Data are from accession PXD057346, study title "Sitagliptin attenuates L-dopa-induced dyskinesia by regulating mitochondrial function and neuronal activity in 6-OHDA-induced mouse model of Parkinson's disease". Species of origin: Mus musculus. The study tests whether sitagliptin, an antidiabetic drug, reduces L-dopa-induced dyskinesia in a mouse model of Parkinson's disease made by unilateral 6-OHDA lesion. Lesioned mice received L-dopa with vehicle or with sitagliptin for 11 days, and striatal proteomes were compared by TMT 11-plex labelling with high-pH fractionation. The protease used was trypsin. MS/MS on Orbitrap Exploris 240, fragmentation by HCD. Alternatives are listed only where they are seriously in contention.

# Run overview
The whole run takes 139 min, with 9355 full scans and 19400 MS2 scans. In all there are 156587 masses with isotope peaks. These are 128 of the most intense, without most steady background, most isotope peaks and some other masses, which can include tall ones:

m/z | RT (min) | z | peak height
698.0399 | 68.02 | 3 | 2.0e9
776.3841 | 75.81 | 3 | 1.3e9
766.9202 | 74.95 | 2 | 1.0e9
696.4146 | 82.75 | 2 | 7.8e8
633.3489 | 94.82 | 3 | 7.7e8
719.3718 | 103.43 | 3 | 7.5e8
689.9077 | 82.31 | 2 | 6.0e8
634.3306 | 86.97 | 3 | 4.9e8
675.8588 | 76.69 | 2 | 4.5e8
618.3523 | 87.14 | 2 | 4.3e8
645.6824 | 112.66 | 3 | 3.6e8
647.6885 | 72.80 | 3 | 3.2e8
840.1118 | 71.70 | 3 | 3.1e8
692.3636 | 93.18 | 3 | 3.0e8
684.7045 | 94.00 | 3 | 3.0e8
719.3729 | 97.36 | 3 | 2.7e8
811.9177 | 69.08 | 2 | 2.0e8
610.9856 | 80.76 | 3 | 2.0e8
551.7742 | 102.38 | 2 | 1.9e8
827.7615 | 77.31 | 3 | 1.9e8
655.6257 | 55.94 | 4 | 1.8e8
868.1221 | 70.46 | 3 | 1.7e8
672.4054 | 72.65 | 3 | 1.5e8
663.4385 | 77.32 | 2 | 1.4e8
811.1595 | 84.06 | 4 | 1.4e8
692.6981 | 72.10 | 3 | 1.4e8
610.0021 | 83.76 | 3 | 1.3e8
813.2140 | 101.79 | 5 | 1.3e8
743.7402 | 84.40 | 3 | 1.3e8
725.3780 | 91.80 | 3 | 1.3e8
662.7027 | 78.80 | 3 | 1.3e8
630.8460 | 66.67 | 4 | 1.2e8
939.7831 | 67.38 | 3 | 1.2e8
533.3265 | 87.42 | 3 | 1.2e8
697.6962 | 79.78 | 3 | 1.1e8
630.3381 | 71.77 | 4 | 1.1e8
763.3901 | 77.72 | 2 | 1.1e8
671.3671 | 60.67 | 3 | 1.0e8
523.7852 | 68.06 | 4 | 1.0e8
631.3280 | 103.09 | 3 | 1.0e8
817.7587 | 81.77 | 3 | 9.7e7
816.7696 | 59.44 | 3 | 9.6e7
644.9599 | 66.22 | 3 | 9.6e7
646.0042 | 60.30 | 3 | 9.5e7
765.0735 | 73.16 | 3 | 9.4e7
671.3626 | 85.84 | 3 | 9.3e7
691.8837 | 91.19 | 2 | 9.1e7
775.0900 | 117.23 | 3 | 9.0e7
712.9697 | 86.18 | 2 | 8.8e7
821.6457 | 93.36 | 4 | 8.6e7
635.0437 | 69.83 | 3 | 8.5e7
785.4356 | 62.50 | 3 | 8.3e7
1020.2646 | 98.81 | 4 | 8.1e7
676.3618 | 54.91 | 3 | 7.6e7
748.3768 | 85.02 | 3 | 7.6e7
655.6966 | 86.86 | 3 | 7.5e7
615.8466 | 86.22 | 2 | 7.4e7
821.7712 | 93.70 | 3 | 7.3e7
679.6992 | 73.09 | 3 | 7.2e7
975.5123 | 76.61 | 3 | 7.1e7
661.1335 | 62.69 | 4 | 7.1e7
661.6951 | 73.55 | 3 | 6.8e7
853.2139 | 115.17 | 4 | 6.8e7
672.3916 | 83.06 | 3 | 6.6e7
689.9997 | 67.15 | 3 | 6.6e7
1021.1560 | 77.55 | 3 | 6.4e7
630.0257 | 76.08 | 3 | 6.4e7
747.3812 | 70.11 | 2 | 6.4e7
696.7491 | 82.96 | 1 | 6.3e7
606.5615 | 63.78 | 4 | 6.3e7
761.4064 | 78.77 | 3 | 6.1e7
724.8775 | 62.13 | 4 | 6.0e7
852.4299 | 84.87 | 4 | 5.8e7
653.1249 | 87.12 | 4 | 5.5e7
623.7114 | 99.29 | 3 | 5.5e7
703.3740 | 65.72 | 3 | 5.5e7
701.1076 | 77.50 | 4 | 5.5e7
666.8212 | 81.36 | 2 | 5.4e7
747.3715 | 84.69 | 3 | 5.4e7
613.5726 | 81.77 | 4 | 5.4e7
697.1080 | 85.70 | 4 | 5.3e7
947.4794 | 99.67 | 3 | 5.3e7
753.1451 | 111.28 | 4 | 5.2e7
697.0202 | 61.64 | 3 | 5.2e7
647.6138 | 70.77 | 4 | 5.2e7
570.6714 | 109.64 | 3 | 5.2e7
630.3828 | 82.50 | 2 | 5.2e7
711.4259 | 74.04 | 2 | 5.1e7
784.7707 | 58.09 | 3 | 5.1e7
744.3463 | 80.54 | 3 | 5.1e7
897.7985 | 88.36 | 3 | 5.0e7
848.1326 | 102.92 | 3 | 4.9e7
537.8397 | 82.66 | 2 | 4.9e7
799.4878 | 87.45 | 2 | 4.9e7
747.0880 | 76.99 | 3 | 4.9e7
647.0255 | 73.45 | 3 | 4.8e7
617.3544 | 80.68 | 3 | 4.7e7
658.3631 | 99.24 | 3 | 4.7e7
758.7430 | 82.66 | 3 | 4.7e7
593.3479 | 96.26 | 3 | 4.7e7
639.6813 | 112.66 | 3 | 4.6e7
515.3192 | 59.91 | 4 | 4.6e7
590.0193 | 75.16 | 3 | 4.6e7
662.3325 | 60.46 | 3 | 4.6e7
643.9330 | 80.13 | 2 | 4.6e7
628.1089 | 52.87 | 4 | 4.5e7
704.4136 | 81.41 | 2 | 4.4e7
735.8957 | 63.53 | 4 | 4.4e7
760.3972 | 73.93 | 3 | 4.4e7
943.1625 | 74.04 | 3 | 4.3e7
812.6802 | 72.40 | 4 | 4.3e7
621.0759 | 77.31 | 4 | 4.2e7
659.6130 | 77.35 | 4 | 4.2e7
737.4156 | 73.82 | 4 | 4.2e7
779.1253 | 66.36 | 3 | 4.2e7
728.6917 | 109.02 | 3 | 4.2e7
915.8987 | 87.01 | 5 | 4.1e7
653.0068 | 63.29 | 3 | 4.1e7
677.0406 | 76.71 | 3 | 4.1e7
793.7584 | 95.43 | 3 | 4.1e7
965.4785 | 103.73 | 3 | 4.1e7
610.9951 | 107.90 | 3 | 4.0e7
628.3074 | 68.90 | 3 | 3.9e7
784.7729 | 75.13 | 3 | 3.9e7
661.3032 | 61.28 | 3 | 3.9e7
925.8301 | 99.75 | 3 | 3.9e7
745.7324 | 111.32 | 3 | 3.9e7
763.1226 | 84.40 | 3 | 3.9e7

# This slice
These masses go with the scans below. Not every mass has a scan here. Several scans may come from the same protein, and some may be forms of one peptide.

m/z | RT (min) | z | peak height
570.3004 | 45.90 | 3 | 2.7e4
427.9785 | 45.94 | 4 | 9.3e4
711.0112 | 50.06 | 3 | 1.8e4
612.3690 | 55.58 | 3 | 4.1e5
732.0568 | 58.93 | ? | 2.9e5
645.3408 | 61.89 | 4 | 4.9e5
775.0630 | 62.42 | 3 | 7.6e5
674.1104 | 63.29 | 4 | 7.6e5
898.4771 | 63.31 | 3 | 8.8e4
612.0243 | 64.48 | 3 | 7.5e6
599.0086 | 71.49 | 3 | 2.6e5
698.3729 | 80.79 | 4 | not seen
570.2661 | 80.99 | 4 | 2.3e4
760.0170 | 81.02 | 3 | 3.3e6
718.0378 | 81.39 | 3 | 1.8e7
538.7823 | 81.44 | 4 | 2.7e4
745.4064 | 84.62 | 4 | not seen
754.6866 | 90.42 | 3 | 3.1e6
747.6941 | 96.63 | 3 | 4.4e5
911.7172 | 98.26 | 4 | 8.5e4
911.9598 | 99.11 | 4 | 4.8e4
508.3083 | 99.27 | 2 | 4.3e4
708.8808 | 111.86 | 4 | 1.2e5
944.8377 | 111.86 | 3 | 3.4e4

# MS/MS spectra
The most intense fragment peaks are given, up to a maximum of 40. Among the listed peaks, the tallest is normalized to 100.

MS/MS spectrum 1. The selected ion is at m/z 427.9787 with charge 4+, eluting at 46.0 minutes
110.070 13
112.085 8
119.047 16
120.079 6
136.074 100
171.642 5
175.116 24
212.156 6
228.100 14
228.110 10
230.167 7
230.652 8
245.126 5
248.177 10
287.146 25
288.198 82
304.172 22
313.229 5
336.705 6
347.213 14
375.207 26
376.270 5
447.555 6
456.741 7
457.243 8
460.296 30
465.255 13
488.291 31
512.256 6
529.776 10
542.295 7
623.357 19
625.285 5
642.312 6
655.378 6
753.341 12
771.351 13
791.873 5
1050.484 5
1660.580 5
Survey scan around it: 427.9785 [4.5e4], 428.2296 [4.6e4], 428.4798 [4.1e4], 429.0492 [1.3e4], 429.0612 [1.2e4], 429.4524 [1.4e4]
Fragment annotation:
175.12  y(1) +R
288.20  y(2) +L
336.71  y(5)^2+ +IRD
465.26  y(7)^2+ +QE
529.78  y(8)^2+ +E
304.17  b(2) +FR
375.21  b(3) +A
488.29  b(4) +L
542.30  y(4)-NH3
655.38  y(5)-NH3
456.74  y(7)-NH3^2+
287.15  b(2)-NH3
347.21  a(3)
460.30  a(4)
112.09  Imm-R-NH3
120.08  Imm-F
136.07  Imm-Y
457.24  y(7)-NH3^2+ isotope
Interpretation: FRALYEQEIRDLR
ID confidence: 0.99
Close rivals: none in contention
Protein: Neurofilament light polypeptide (Nefl, P08551)

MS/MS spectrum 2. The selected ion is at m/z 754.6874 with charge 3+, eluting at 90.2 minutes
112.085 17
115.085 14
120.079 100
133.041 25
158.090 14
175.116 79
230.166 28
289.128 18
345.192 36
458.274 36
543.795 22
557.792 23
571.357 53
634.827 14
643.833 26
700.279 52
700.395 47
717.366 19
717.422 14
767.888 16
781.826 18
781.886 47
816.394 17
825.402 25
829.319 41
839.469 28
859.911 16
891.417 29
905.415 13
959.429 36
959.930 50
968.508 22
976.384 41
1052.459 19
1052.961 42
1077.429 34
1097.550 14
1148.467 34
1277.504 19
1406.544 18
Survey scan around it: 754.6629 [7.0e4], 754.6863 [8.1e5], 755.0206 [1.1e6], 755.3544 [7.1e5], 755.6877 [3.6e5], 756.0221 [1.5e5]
Fragment annotation:
175.12  y(1) +R
700.28  y(5)
829.32  y(6) +E
976.38  y(7) +F
1077.43  y(8) +T
1148.47  y(9) +A
1277.50  y(10) +E
1406.54  y(11) +E
781.83  y(12)^2+ +R
959.43  y(15)^2+ +LLE
345.19  b(1) +(+229.16)-D
458.27  b(2) +L
571.36  b(3) +L
700.40  b(4) +E
557.79  b(7)^2+ +REE
643.83  b(9)^2+ +AT
717.37  b(10)^2+ +F
781.89  b(11)^2+ +E
825.40  b(12)^2+ +S
905.42  b(13)^2+ +C(+57.02)
158.09  y(1)-NH3
289.13  y(2)-NH3
839.47  b(5)-NH3
968.51  b(6)-NH3
1097.55  b(7)-NH3
634.83  b(9)-H2O^2+
816.39  b(12)-H2O^2+
112.09  Imm-R-NH3
120.08  Imm-F
133.04  Imm-C(cam)
230.17  cleaved tag
959.93  y(15)^2+ isotope
Interpretation: (+229.16)-DLLEREEATFESC(+57.02)FMR
ID confidence: 0.99
Close rivals: none in contention
Protein: Synaptotagmin-12 (Syt12, Q920N7)

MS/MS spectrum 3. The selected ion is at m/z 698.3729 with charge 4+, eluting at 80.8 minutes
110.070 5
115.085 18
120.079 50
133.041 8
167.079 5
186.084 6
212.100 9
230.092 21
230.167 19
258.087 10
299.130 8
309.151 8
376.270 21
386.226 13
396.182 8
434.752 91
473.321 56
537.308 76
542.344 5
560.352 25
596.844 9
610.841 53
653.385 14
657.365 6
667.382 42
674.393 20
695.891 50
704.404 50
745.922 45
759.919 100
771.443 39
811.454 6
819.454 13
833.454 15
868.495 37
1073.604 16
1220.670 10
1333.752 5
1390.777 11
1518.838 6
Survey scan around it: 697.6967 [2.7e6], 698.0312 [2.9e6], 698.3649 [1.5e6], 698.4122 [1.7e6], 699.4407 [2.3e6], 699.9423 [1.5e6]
Fragment annotation:
376.27  y(1) +K(+229.16)
473.32  y(2) +P
560.35  y(3) +S
674.39  y(4) +N
771.44  y(5) +P
386.23  y(5)^2+
868.50  y(6) +P
434.75  y(6)^2+
1073.60  b(5)
537.31  b(5)^2+
1220.67  b(6) +F
610.84  b(6)^2+
1333.75  b(7) +L
667.38  b(7)^2+
1390.78  b(8) +G
695.89  b(8)^2+
1518.84  b(9) +Q
759.92  b(9)^2+
833.45  b(10)^2+ +F
542.34  y(3)-H2O
657.37  y(4)-NH3
186.08  GQ internal
212.10  PN internal
230.09  PC(+57.02)-CO internal
258.09  PC(+57.02) internal
299.13  PNS internal
309.15  PPN internal
396.18  PPNS internal
120.08  Imm-F
133.04  Imm-C(cam)
230.17  cleaved tag
Interpretation: (+229.16)-IK(+229.16)EEDFLGQFPC(+57.02)PPNSPK(+229.16)
ID confidence: 0.99
Close rivals: none in contention
Protein: tRNA pseudouridine synthase Pus10 (Pus10, Q9D3U0)

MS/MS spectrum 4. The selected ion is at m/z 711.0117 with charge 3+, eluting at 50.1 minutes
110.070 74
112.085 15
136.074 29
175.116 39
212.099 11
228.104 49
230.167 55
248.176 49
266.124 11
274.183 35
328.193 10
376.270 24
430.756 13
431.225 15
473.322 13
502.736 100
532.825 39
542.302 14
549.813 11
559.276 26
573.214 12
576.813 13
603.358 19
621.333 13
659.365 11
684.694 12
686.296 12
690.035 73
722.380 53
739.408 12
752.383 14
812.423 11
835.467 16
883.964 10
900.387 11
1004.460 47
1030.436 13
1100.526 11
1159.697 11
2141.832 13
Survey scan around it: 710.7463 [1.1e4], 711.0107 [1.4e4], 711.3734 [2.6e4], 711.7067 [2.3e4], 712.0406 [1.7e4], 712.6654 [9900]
Fragment annotation: no assignments
Interpretation: none found

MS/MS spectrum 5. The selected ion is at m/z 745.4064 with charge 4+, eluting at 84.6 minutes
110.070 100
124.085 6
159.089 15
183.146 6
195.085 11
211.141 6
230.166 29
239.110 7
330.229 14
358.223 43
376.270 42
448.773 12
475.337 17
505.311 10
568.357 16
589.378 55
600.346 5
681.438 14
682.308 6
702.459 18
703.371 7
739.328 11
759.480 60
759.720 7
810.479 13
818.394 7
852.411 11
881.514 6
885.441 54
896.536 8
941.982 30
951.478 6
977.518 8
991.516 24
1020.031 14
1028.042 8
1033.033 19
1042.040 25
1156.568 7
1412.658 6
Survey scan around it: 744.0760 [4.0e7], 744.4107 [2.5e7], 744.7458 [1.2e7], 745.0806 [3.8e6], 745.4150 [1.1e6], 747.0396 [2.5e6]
Fragment annotation:
376.27  y(1) +K(+229.16)
475.34  y(2) +V
589.38  y(3) +N
702.46  y(4) +I
759.48  y(5) +G
896.54  y(6) +H
448.77  y(6)^2+
358.22  b(1) +(+229.16)-Q
568.36  b(3) +PL
681.44  b(4) +L
810.48  b(5) +E
881.51  b(6) +A
1156.57  b(8) +C(+57.02)D
885.44  b(13)^2+
941.98  b(14)^2+ +L
991.52  b(15)^2+ +V
1042.04  b(16)^2+ +T
759.72  b(18)^3+ +HG
1033.03  b(16)-H2O^2+
330.23  a(1)
183.15  PL-CO internal
195.09  HG internal
211.14  PL internal
239.11  TH internal
110.07  Imm-H
230.17  cleaved tag
Interpretation: (+229.16)-QPLLEAC(+57.02)DTLRQDLVTHGINVK(+229.16)
ID confidence: 0.99
Close rivals: none in contention
Protein: Probable cysteine--tRNA ligase, mitochondrial (Cars2, Q8BYM8)

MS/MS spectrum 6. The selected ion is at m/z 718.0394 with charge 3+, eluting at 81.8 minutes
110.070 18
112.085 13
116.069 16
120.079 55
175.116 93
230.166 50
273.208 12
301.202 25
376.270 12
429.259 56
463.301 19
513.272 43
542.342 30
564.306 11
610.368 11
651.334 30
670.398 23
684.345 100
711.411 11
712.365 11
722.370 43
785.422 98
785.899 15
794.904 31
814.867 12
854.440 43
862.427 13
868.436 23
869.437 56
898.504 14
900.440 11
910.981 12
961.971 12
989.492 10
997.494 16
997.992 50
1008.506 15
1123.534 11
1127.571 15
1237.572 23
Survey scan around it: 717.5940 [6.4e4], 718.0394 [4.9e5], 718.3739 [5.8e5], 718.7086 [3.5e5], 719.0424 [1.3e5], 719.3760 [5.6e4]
Fragment annotation:
175.12  y(1) +R
564.31  y(4) +FIE
651.33  y(5) +S
722.37  y(6) +A
869.44  y(7) +F
513.27  y(8)^2+ +R
684.35  y(11)^2+ +LND
862.43  y(14)^2+ +LQD
301.20  b(1) +(+229.16)-A
429.26  b(2) +Q
542.34  b(3) +L
670.40  b(4) +Q
785.42  b(5) +D
898.50  b(6) +L
1127.57  b(8) +ND
794.90  b(12)^2+
868.44  b(13)^2+ +F
989.49  b(15)^2+ +IE
1008.51  y(8)-NH3
1123.53  y(9)-NH3
1237.57  y(10)-NH3
785.90  b(12)-H2O^2+
273.21  a(1)
712.37  parent-NH3^3+
112.09  Imm-R-NH3
120.08  Imm-F
230.17  cleaved tag
Interpretation: (+229.16)-AQLQDLNDRFASFIER
ID confidence: 0.99
Close rivals: none in contention
Protein: Neurofilament light polypeptide (Nefl, P08551)

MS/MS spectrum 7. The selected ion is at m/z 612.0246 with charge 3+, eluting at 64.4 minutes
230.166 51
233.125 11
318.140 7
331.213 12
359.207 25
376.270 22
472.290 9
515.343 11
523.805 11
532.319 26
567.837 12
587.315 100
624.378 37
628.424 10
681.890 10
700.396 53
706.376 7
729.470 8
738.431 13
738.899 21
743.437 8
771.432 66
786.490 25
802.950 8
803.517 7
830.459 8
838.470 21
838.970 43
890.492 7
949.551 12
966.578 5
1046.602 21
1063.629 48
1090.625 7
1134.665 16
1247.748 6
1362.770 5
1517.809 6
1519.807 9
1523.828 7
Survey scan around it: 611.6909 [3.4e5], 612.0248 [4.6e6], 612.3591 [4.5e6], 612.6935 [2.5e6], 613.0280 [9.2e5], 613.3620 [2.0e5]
Fragment annotation:
376.27  y(1) +K(+229.16)
803.52  y(5)
966.58  y(6) +Y
1063.63  y(7) +P
532.32  y(7)^2+
1134.67  y(8) +A
567.84  y(8)^2+
1247.75  y(9) +L
624.38  y(9)^2+
1362.77  y(10) +D
681.89  y(10)^2+
738.43  y(11)^2+ +L
359.21  b(1) +(+229.16)-E
472.29  b(2) +L
587.32  b(3) +D
700.40  b(4) +L
771.43  b(5) +A
515.34  y(2)-NH3
628.42  y(3)-NH3
729.47  y(4)-NH3
786.49  y(5)-NH3
949.55  y(6)-NH3
1046.60  y(7)-NH3
523.81  y(7)-NH3^2+
331.21  a(1)
743.44  a(5)
318.14  PYG internal
230.17  cleaved tag
Interpretation: (+229.16)-ELDLAPYGTLRK(+229.16)
ID confidence: 0.99
Close rivals: none in contention
Protein: Synaptotagmin-12 (Syt12, Q920N7)

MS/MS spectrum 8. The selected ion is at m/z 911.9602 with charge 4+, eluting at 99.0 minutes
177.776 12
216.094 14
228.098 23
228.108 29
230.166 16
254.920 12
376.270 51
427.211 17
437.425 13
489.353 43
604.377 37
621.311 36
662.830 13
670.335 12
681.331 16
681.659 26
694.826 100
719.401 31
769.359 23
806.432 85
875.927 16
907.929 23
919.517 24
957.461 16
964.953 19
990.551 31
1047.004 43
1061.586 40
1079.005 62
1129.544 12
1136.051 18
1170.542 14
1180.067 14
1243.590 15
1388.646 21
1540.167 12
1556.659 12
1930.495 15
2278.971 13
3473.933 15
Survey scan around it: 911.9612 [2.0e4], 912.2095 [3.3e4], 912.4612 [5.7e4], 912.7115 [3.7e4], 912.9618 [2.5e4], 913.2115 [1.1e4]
Fragment annotation:
376.27  y(1) +K(+229.16)
489.35  y(2) +L
604.38  y(3) +D
719.40  y(4) +N(+0.98)
806.43  y(5) +S
919.52  y(6) +I
990.55  y(7) +A
1061.59  y(8) +A
621.31  b(10)^2+
1388.65  b(11) +M(+15.99)
694.83  b(11)^2+
907.93  b(15)^2+
964.95  b(16)^2+ +N
1079.01  b(18)^2+ +LD
1170.54  b(20)-NH3^2+
216.09  SQ internal
427.21  PSLE internal
230.17  cleaved tag
Interpretation: (+229.16)-RSYSSSSGSLM(+15.99)PSLENLDLSQVAAISN(+0.98)DLK(+229.16)
ID confidence: 0.90
Close rivals: none in contention
Protein: Neurofilament light polypeptide (Nefl, P08551)

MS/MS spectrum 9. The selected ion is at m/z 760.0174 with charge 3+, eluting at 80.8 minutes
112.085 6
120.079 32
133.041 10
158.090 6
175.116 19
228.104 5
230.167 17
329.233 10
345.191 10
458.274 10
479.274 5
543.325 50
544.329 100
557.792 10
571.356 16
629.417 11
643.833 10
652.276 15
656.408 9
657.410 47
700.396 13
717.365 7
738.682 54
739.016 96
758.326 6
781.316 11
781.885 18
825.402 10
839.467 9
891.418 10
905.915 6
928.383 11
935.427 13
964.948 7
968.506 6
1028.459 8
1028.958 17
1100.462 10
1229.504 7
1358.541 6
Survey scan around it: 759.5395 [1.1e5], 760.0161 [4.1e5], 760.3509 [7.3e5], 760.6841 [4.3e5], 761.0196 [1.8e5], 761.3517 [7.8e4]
Compared with scan 2, this peptide measures about 15.99 Da heavier. Recurring here: that scan's b(3), b(4), b(7)^2+, b(9)^2+, b(10)^2+, b(11)^2+, b(12)^2+ and y(1).
Fragment annotation:
175.12  y(1) +R
345.19  b(1) +(+229.16)-D
458.27  b(2) +L
571.36  b(3) +L
700.40  b(4) +E
557.79  b(7)^2+ +REE
643.83  b(9)^2+ +AT
717.37  b(10)^2+ +F
781.89  b(11)^2+ +E
825.40  b(12)^2+ +S
158.09  y(1)-NH3
652.28  y(5)-CH4SO
928.38  y(7)-CH4SO
1100.46  y(9)-CH4SO
1229.50  y(10)-CH4SO
1358.54  y(11)-CH4SO
781.32  y(12)-NH3^2+
839.47  b(5)-NH3
968.51  b(6)-NH3
738.68  parent-CH4SO^3+
112.09  Imm-R-NH3
120.08  Imm-F
133.04  Imm-C(cam)
230.17  cleaved tag
739.02  parent-CH4SO^3+ isotope
Interpretation: (+229.16)-DLLEREEATFESC(+57.02)FM(+15.99)R
ID confidence: 0.99
Close rivals: none in contention
Protein: Synaptotagmin-12 (Syt12, Q920N7)

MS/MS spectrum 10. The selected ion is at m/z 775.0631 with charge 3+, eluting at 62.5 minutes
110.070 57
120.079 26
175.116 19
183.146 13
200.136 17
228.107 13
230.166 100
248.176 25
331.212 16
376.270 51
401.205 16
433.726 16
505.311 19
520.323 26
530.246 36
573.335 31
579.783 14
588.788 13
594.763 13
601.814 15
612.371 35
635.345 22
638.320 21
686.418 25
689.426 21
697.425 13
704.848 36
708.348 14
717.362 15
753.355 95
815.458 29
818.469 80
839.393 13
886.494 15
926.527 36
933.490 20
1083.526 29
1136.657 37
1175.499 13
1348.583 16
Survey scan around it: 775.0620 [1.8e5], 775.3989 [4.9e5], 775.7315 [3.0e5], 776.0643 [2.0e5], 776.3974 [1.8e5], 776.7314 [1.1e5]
Fragment annotation:
376.27  y(1) +K(+229.16)
505.31  y(2) +E
689.43  y(4) +AL
818.47  y(5) +E
933.49  y(6) +N(+0.98)
331.21  b(1) +(+229.16)-T
573.34  b(3) +LE
686.42  b(4) +I
815.46  b(5) +E
886.49  b(6) +A
601.81  b(8)^2+ +C(+57.02)R
753.36  b(11)^2+ +GMN(+0.98)
230.17  cleaved tag
Interpretation: (+229.16)-TLEIEAC(+57.02)RGMN(+0.98)EALEK(+229.16)
ID confidence: 0.99
Close rivals: none in contention
Protein: Neurofilament light polypeptide (Nefl, P08551)

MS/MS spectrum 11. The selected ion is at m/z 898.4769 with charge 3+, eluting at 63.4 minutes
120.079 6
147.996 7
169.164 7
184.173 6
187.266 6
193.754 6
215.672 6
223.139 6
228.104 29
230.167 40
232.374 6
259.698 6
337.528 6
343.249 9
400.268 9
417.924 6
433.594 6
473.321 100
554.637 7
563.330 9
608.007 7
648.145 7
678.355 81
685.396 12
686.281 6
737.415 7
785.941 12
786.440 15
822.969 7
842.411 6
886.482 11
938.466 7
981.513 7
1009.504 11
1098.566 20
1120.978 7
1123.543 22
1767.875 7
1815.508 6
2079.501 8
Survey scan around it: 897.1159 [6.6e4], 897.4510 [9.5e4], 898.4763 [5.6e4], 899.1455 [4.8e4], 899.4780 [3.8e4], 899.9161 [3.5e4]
Fragment annotation:
473.32  y(2) +PK(+229.16)
685.40  y(4) +PD
737.42  y(9)^2+
785.94  y(10)^2+ +P
343.25  b(1) +(+229.16)-L
400.27  b(2) +G
563.33  b(3) +Y
678.36  b(4) +D
938.47  b(6) +PY
1009.50  b(7) +A
1123.54  b(8) +N
981.51  a(7)
886.48  PPNYGK(+229.16) internal
230.17  cleaved tag
786.44  y(10)^2+ isotope
Interpretation: (+229.16)-LGYDPYANPPNYGK(+229.16)PDPK(+229.16)
ID confidence: 0.99
Close rivals: none in contention
Protein: Protein-tyrosine sulfotransferase 1 (Tpst1, O70281)

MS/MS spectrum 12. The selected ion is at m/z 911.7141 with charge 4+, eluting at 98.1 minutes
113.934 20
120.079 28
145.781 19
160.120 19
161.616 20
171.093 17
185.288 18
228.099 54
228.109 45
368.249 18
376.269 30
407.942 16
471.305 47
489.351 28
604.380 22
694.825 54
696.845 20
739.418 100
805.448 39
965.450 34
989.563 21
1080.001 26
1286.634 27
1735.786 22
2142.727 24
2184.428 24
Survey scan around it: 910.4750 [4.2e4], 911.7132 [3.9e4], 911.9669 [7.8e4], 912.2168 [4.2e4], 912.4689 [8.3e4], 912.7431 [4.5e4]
Relative to scan 8, this peptide measures about 0.98 Da lighter. The peaks in common include that scan's b(11)^2+, y(1), y(2) and y(3). Moved by the same mass: that scan's y(5) to 805.45, y(7) to 989.56.
Fragment annotation:
376.27  y(1) +K(+229.16)
489.35  y(2) +L
604.38  y(3) +D
805.45  y(5) +SN
989.56  y(7) +AI
694.83  b(11)^2+
Interpretation: (+229.16)-RSYSSSSGSLM(+15.99)PSLENLDLSQVAAISNDLK(+229.16)
ID confidence: 0.60
Close rivals: something unlisted, probability 0.40
Protein: Neurofilament light polypeptide (Nefl, P08551), if the peptide is right

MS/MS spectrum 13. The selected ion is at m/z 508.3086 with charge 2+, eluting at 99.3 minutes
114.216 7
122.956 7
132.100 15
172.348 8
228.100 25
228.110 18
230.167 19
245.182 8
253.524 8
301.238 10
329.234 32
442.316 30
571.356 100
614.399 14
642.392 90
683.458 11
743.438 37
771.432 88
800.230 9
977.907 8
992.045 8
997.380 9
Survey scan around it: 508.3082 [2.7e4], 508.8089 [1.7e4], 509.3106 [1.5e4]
Fragment annotation:
132.10  y(1) +L
245.18  y(2) +L
329.23  b(1) +(+229.16)-V
442.32  b(2) +L
571.36  b(3) +E
642.39  b(4) +A
771.43  b(5) +E
301.24  a(1)
614.40  a(4)
743.44  a(5)
230.17  cleaved tag
Interpretation: (+229.16)-VLEAELL
ID confidence: 0.99
Close rivals: none in contention
Protein: Neurofilament light polypeptide (Nefl, P08551)

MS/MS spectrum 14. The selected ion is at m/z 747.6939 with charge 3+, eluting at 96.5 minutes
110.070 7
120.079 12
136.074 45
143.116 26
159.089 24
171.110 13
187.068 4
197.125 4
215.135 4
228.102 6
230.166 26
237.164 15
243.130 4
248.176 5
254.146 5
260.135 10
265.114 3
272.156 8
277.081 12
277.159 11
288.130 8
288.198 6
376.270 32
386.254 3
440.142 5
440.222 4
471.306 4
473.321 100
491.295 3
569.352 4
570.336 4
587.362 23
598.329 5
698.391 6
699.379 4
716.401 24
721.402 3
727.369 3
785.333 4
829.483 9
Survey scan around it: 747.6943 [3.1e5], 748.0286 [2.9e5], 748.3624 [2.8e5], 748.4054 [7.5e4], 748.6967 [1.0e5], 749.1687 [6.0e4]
Fragment annotation:
376.27  y(1) +K(+229.16)
473.32  y(2) +P
237.16  y(2)^2+
587.36  y(3) +N
716.40  y(4) +E
829.48  y(5) +L
171.11  b(2) +GI
272.16  b(3) +T
569.35  y(3)-H2O
570.34  y(3)-NH3
698.39  y(4)-H2O
699.38  y(4)-NH3
254.15  b(3)-H2O
440.22  b(4)-H2O
143.12  a(2)
187.07  GE internal
197.13  IT-H2O internal
215.14  IT internal
243.13  LE internal
260.14  TW-CO internal
277.08  M(+15.99)E internal
288.13  TW internal
440.14  M(+15.99)EY internal
136.07  Imm-Y
159.09  Imm-W
230.17  cleaved tag
Interpretation: GITWGEDTLM(+15.99)EYLENPK(+229.16)
ID confidence: 0.90
Close rivals: none in contention
Protein: Cytochrome c, somatic (Cycs, P62897)

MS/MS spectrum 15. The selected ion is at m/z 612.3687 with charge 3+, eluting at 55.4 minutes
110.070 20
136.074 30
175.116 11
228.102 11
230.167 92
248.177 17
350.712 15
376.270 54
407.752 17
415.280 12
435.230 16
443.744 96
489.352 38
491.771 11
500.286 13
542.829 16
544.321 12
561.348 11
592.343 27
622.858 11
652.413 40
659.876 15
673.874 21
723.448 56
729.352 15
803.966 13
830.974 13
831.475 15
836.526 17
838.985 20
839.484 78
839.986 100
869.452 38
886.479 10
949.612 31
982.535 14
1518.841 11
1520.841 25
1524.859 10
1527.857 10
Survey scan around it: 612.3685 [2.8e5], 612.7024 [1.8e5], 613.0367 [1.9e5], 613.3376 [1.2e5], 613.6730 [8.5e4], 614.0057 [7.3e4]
Fragment annotation:
376.27  y(1) +K(+229.16)
489.35  y(2) +L
652.41  y(3) +Y
723.45  y(4) +A
836.53  y(5) +I
949.61  y(6) +L
415.28  b(2) +(+229.16)-KG
544.32  b(3) +E
350.71  b(4)^2+ +R
886.48  b(6) +AD
443.74  b(6)^2+
500.29  b(7)^2+ +L
592.34  b(9)^2+ +IA
673.87  b(10)^2+ +Y
869.45  b(6)-NH3
435.23  b(6)-NH3^2+
982.54  b(7)-NH3
491.77  b(7)-NH3^2+
136.07  Imm-Y
230.17  cleaved tag
Interpretation: (+229.16)-KGERADLIAYLK(+229.16)
ID confidence: 0.90
Close rivals: K(+229.16)GERADLIAYLK(+229.16), probability 0.05
Same sequence; the site is what is uncertain.
Protein: Cytochrome c, somatic (Cycs, P62897)

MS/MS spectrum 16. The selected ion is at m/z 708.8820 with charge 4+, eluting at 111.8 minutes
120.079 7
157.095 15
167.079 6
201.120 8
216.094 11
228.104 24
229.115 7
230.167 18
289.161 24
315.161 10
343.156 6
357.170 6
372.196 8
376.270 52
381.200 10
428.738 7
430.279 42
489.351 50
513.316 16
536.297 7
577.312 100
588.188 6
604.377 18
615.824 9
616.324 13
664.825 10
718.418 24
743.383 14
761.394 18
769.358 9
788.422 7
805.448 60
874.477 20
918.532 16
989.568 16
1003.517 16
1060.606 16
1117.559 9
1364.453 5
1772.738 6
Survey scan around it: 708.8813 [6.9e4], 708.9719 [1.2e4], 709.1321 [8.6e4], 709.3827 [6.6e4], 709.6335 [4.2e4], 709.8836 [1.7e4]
Against scan 8, the neutral mass is about 812.31 Da lighter. Shared peaks include scan 8's y(1), y(2) and y(3).
Fragment annotation:
376.27  y(1) +K(+229.16)
489.35  y(2) +L
604.38  y(3) +D
718.42  y(4) +N
805.45  y(5) +S
918.53  y(6) +I
989.57  y(7) +A
1060.61  y(8) +A
430.28  b(2) +(+229.16)-SL
577.31  b(3) +M(+15.99)
761.39  b(5) +PS
874.48  b(6) +L
1003.52  b(7) +E
1117.56  b(8) +N
788.42  y(5)-NH3
513.32  b(3)-CH4SO
743.38  b(5)-H2O
201.12  SL internal
216.09  SQ internal
229.12  LD internal
315.16  SQV internal
343.16  NLD internal
357.17  LEN internal
230.17  cleaved tag
Interpretation: (+229.16)-SLM(+15.99)PSLENLDLSQVAAISNDLK(+229.16)
ID confidence: 0.99
Close rivals: none in contention
Protein: Neurofilament light polypeptide (Nefl, P08551)

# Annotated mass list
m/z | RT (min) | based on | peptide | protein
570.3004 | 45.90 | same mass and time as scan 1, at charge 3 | FRALYEQEIRDLR | Nefl
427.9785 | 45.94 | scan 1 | FRALYEQEIRDLR | Nefl
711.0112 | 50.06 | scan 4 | no label | -
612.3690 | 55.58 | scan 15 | (+229.16)-KGERADLIAYLK(+229.16) (site uncertain) | Cycs
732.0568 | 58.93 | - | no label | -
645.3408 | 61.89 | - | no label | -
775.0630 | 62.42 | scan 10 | (+229.16)-TLEIEAC(+57.02)RGMN(+0.98)EALEK(+229.16) | Nefl
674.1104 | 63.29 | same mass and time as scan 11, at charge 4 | (+229.16)-LGYDPYANPPNYGK(+229.16)PDPK(+229.16) | Tpst1
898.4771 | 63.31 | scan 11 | (+229.16)-LGYDPYANPPNYGK(+229.16)PDPK(+229.16) | Tpst1
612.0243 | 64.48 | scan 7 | (+229.16)-ELDLAPYGTLRK(+229.16) | Syt12
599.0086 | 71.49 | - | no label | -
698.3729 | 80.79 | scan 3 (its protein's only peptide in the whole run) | (+229.16)-IK(+229.16)EEDFLGQFPC(+57.02)PPNSPK(+229.16) | Pus10 (rests on one peptide)
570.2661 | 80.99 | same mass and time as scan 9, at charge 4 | (+229.16)-DLLEREEATFESC(+57.02)FM(+15.99)R | Syt12
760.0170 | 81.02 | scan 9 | (+229.16)-DLLEREEATFESC(+57.02)FM(+15.99)R | Syt12
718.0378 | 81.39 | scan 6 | (+229.16)-AQLQDLNDRFASFIER | Nefl
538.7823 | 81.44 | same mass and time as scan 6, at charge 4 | (+229.16)-AQLQDLNDRFASFIER | Nefl
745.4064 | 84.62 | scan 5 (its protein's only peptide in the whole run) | (+229.16)-QPLLEAC(+57.02)DTLRQDLVTHGINVK(+229.16) | Cars2 (rests on one peptide)
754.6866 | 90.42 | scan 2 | (+229.16)-DLLEREEATFESC(+57.02)FMR | Syt12
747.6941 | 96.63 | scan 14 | GITWGEDTLM(+15.99)EYLENPK(+229.16) | Cycs
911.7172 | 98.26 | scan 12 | (+229.16)-RSYSSSSGSLM(+15.99)PSLENLDLSQVAAISNDLK(+229.16) (uncertain) | Nefl, if the peptide is right
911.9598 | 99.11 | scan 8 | (+229.16)-RSYSSSSGSLM(+15.99)PSLENLDLSQVAAISN(+0.98)DLK(+229.16) | Nefl
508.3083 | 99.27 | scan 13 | (+229.16)-VLEAELL | Nefl
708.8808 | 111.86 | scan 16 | (+229.16)-SLM(+15.99)PSLENLDLSQVAAISNDLK(+229.16) | Nefl
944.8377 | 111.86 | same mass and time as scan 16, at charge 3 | (+229.16)-SLM(+15.99)PSLENLDLSQVAAISNDLK(+229.16) | Nefl

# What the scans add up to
- Scans 1, 6, 8, 10, 13 and 16: 6 peptides of Neurofilament light polypeptide (Nefl, P08551). These scans cover residues 55-84, 92-107, 117-123, 135-147 and 317-332 of its 543 residues. Scan 12 may belong here too.
- Scans 2, 7 and 9: 2 peptides of Synaptotagmin-12 (Syt12, Q920N7). These scans cover residues 119-130 and 178-193 of its 421 residues.
- Scans 14 and 15: 2 peptides of Cytochrome c, somatic (Cycs, P62897). These scans cover residues 57-73 and 89-100 of its 105 residues.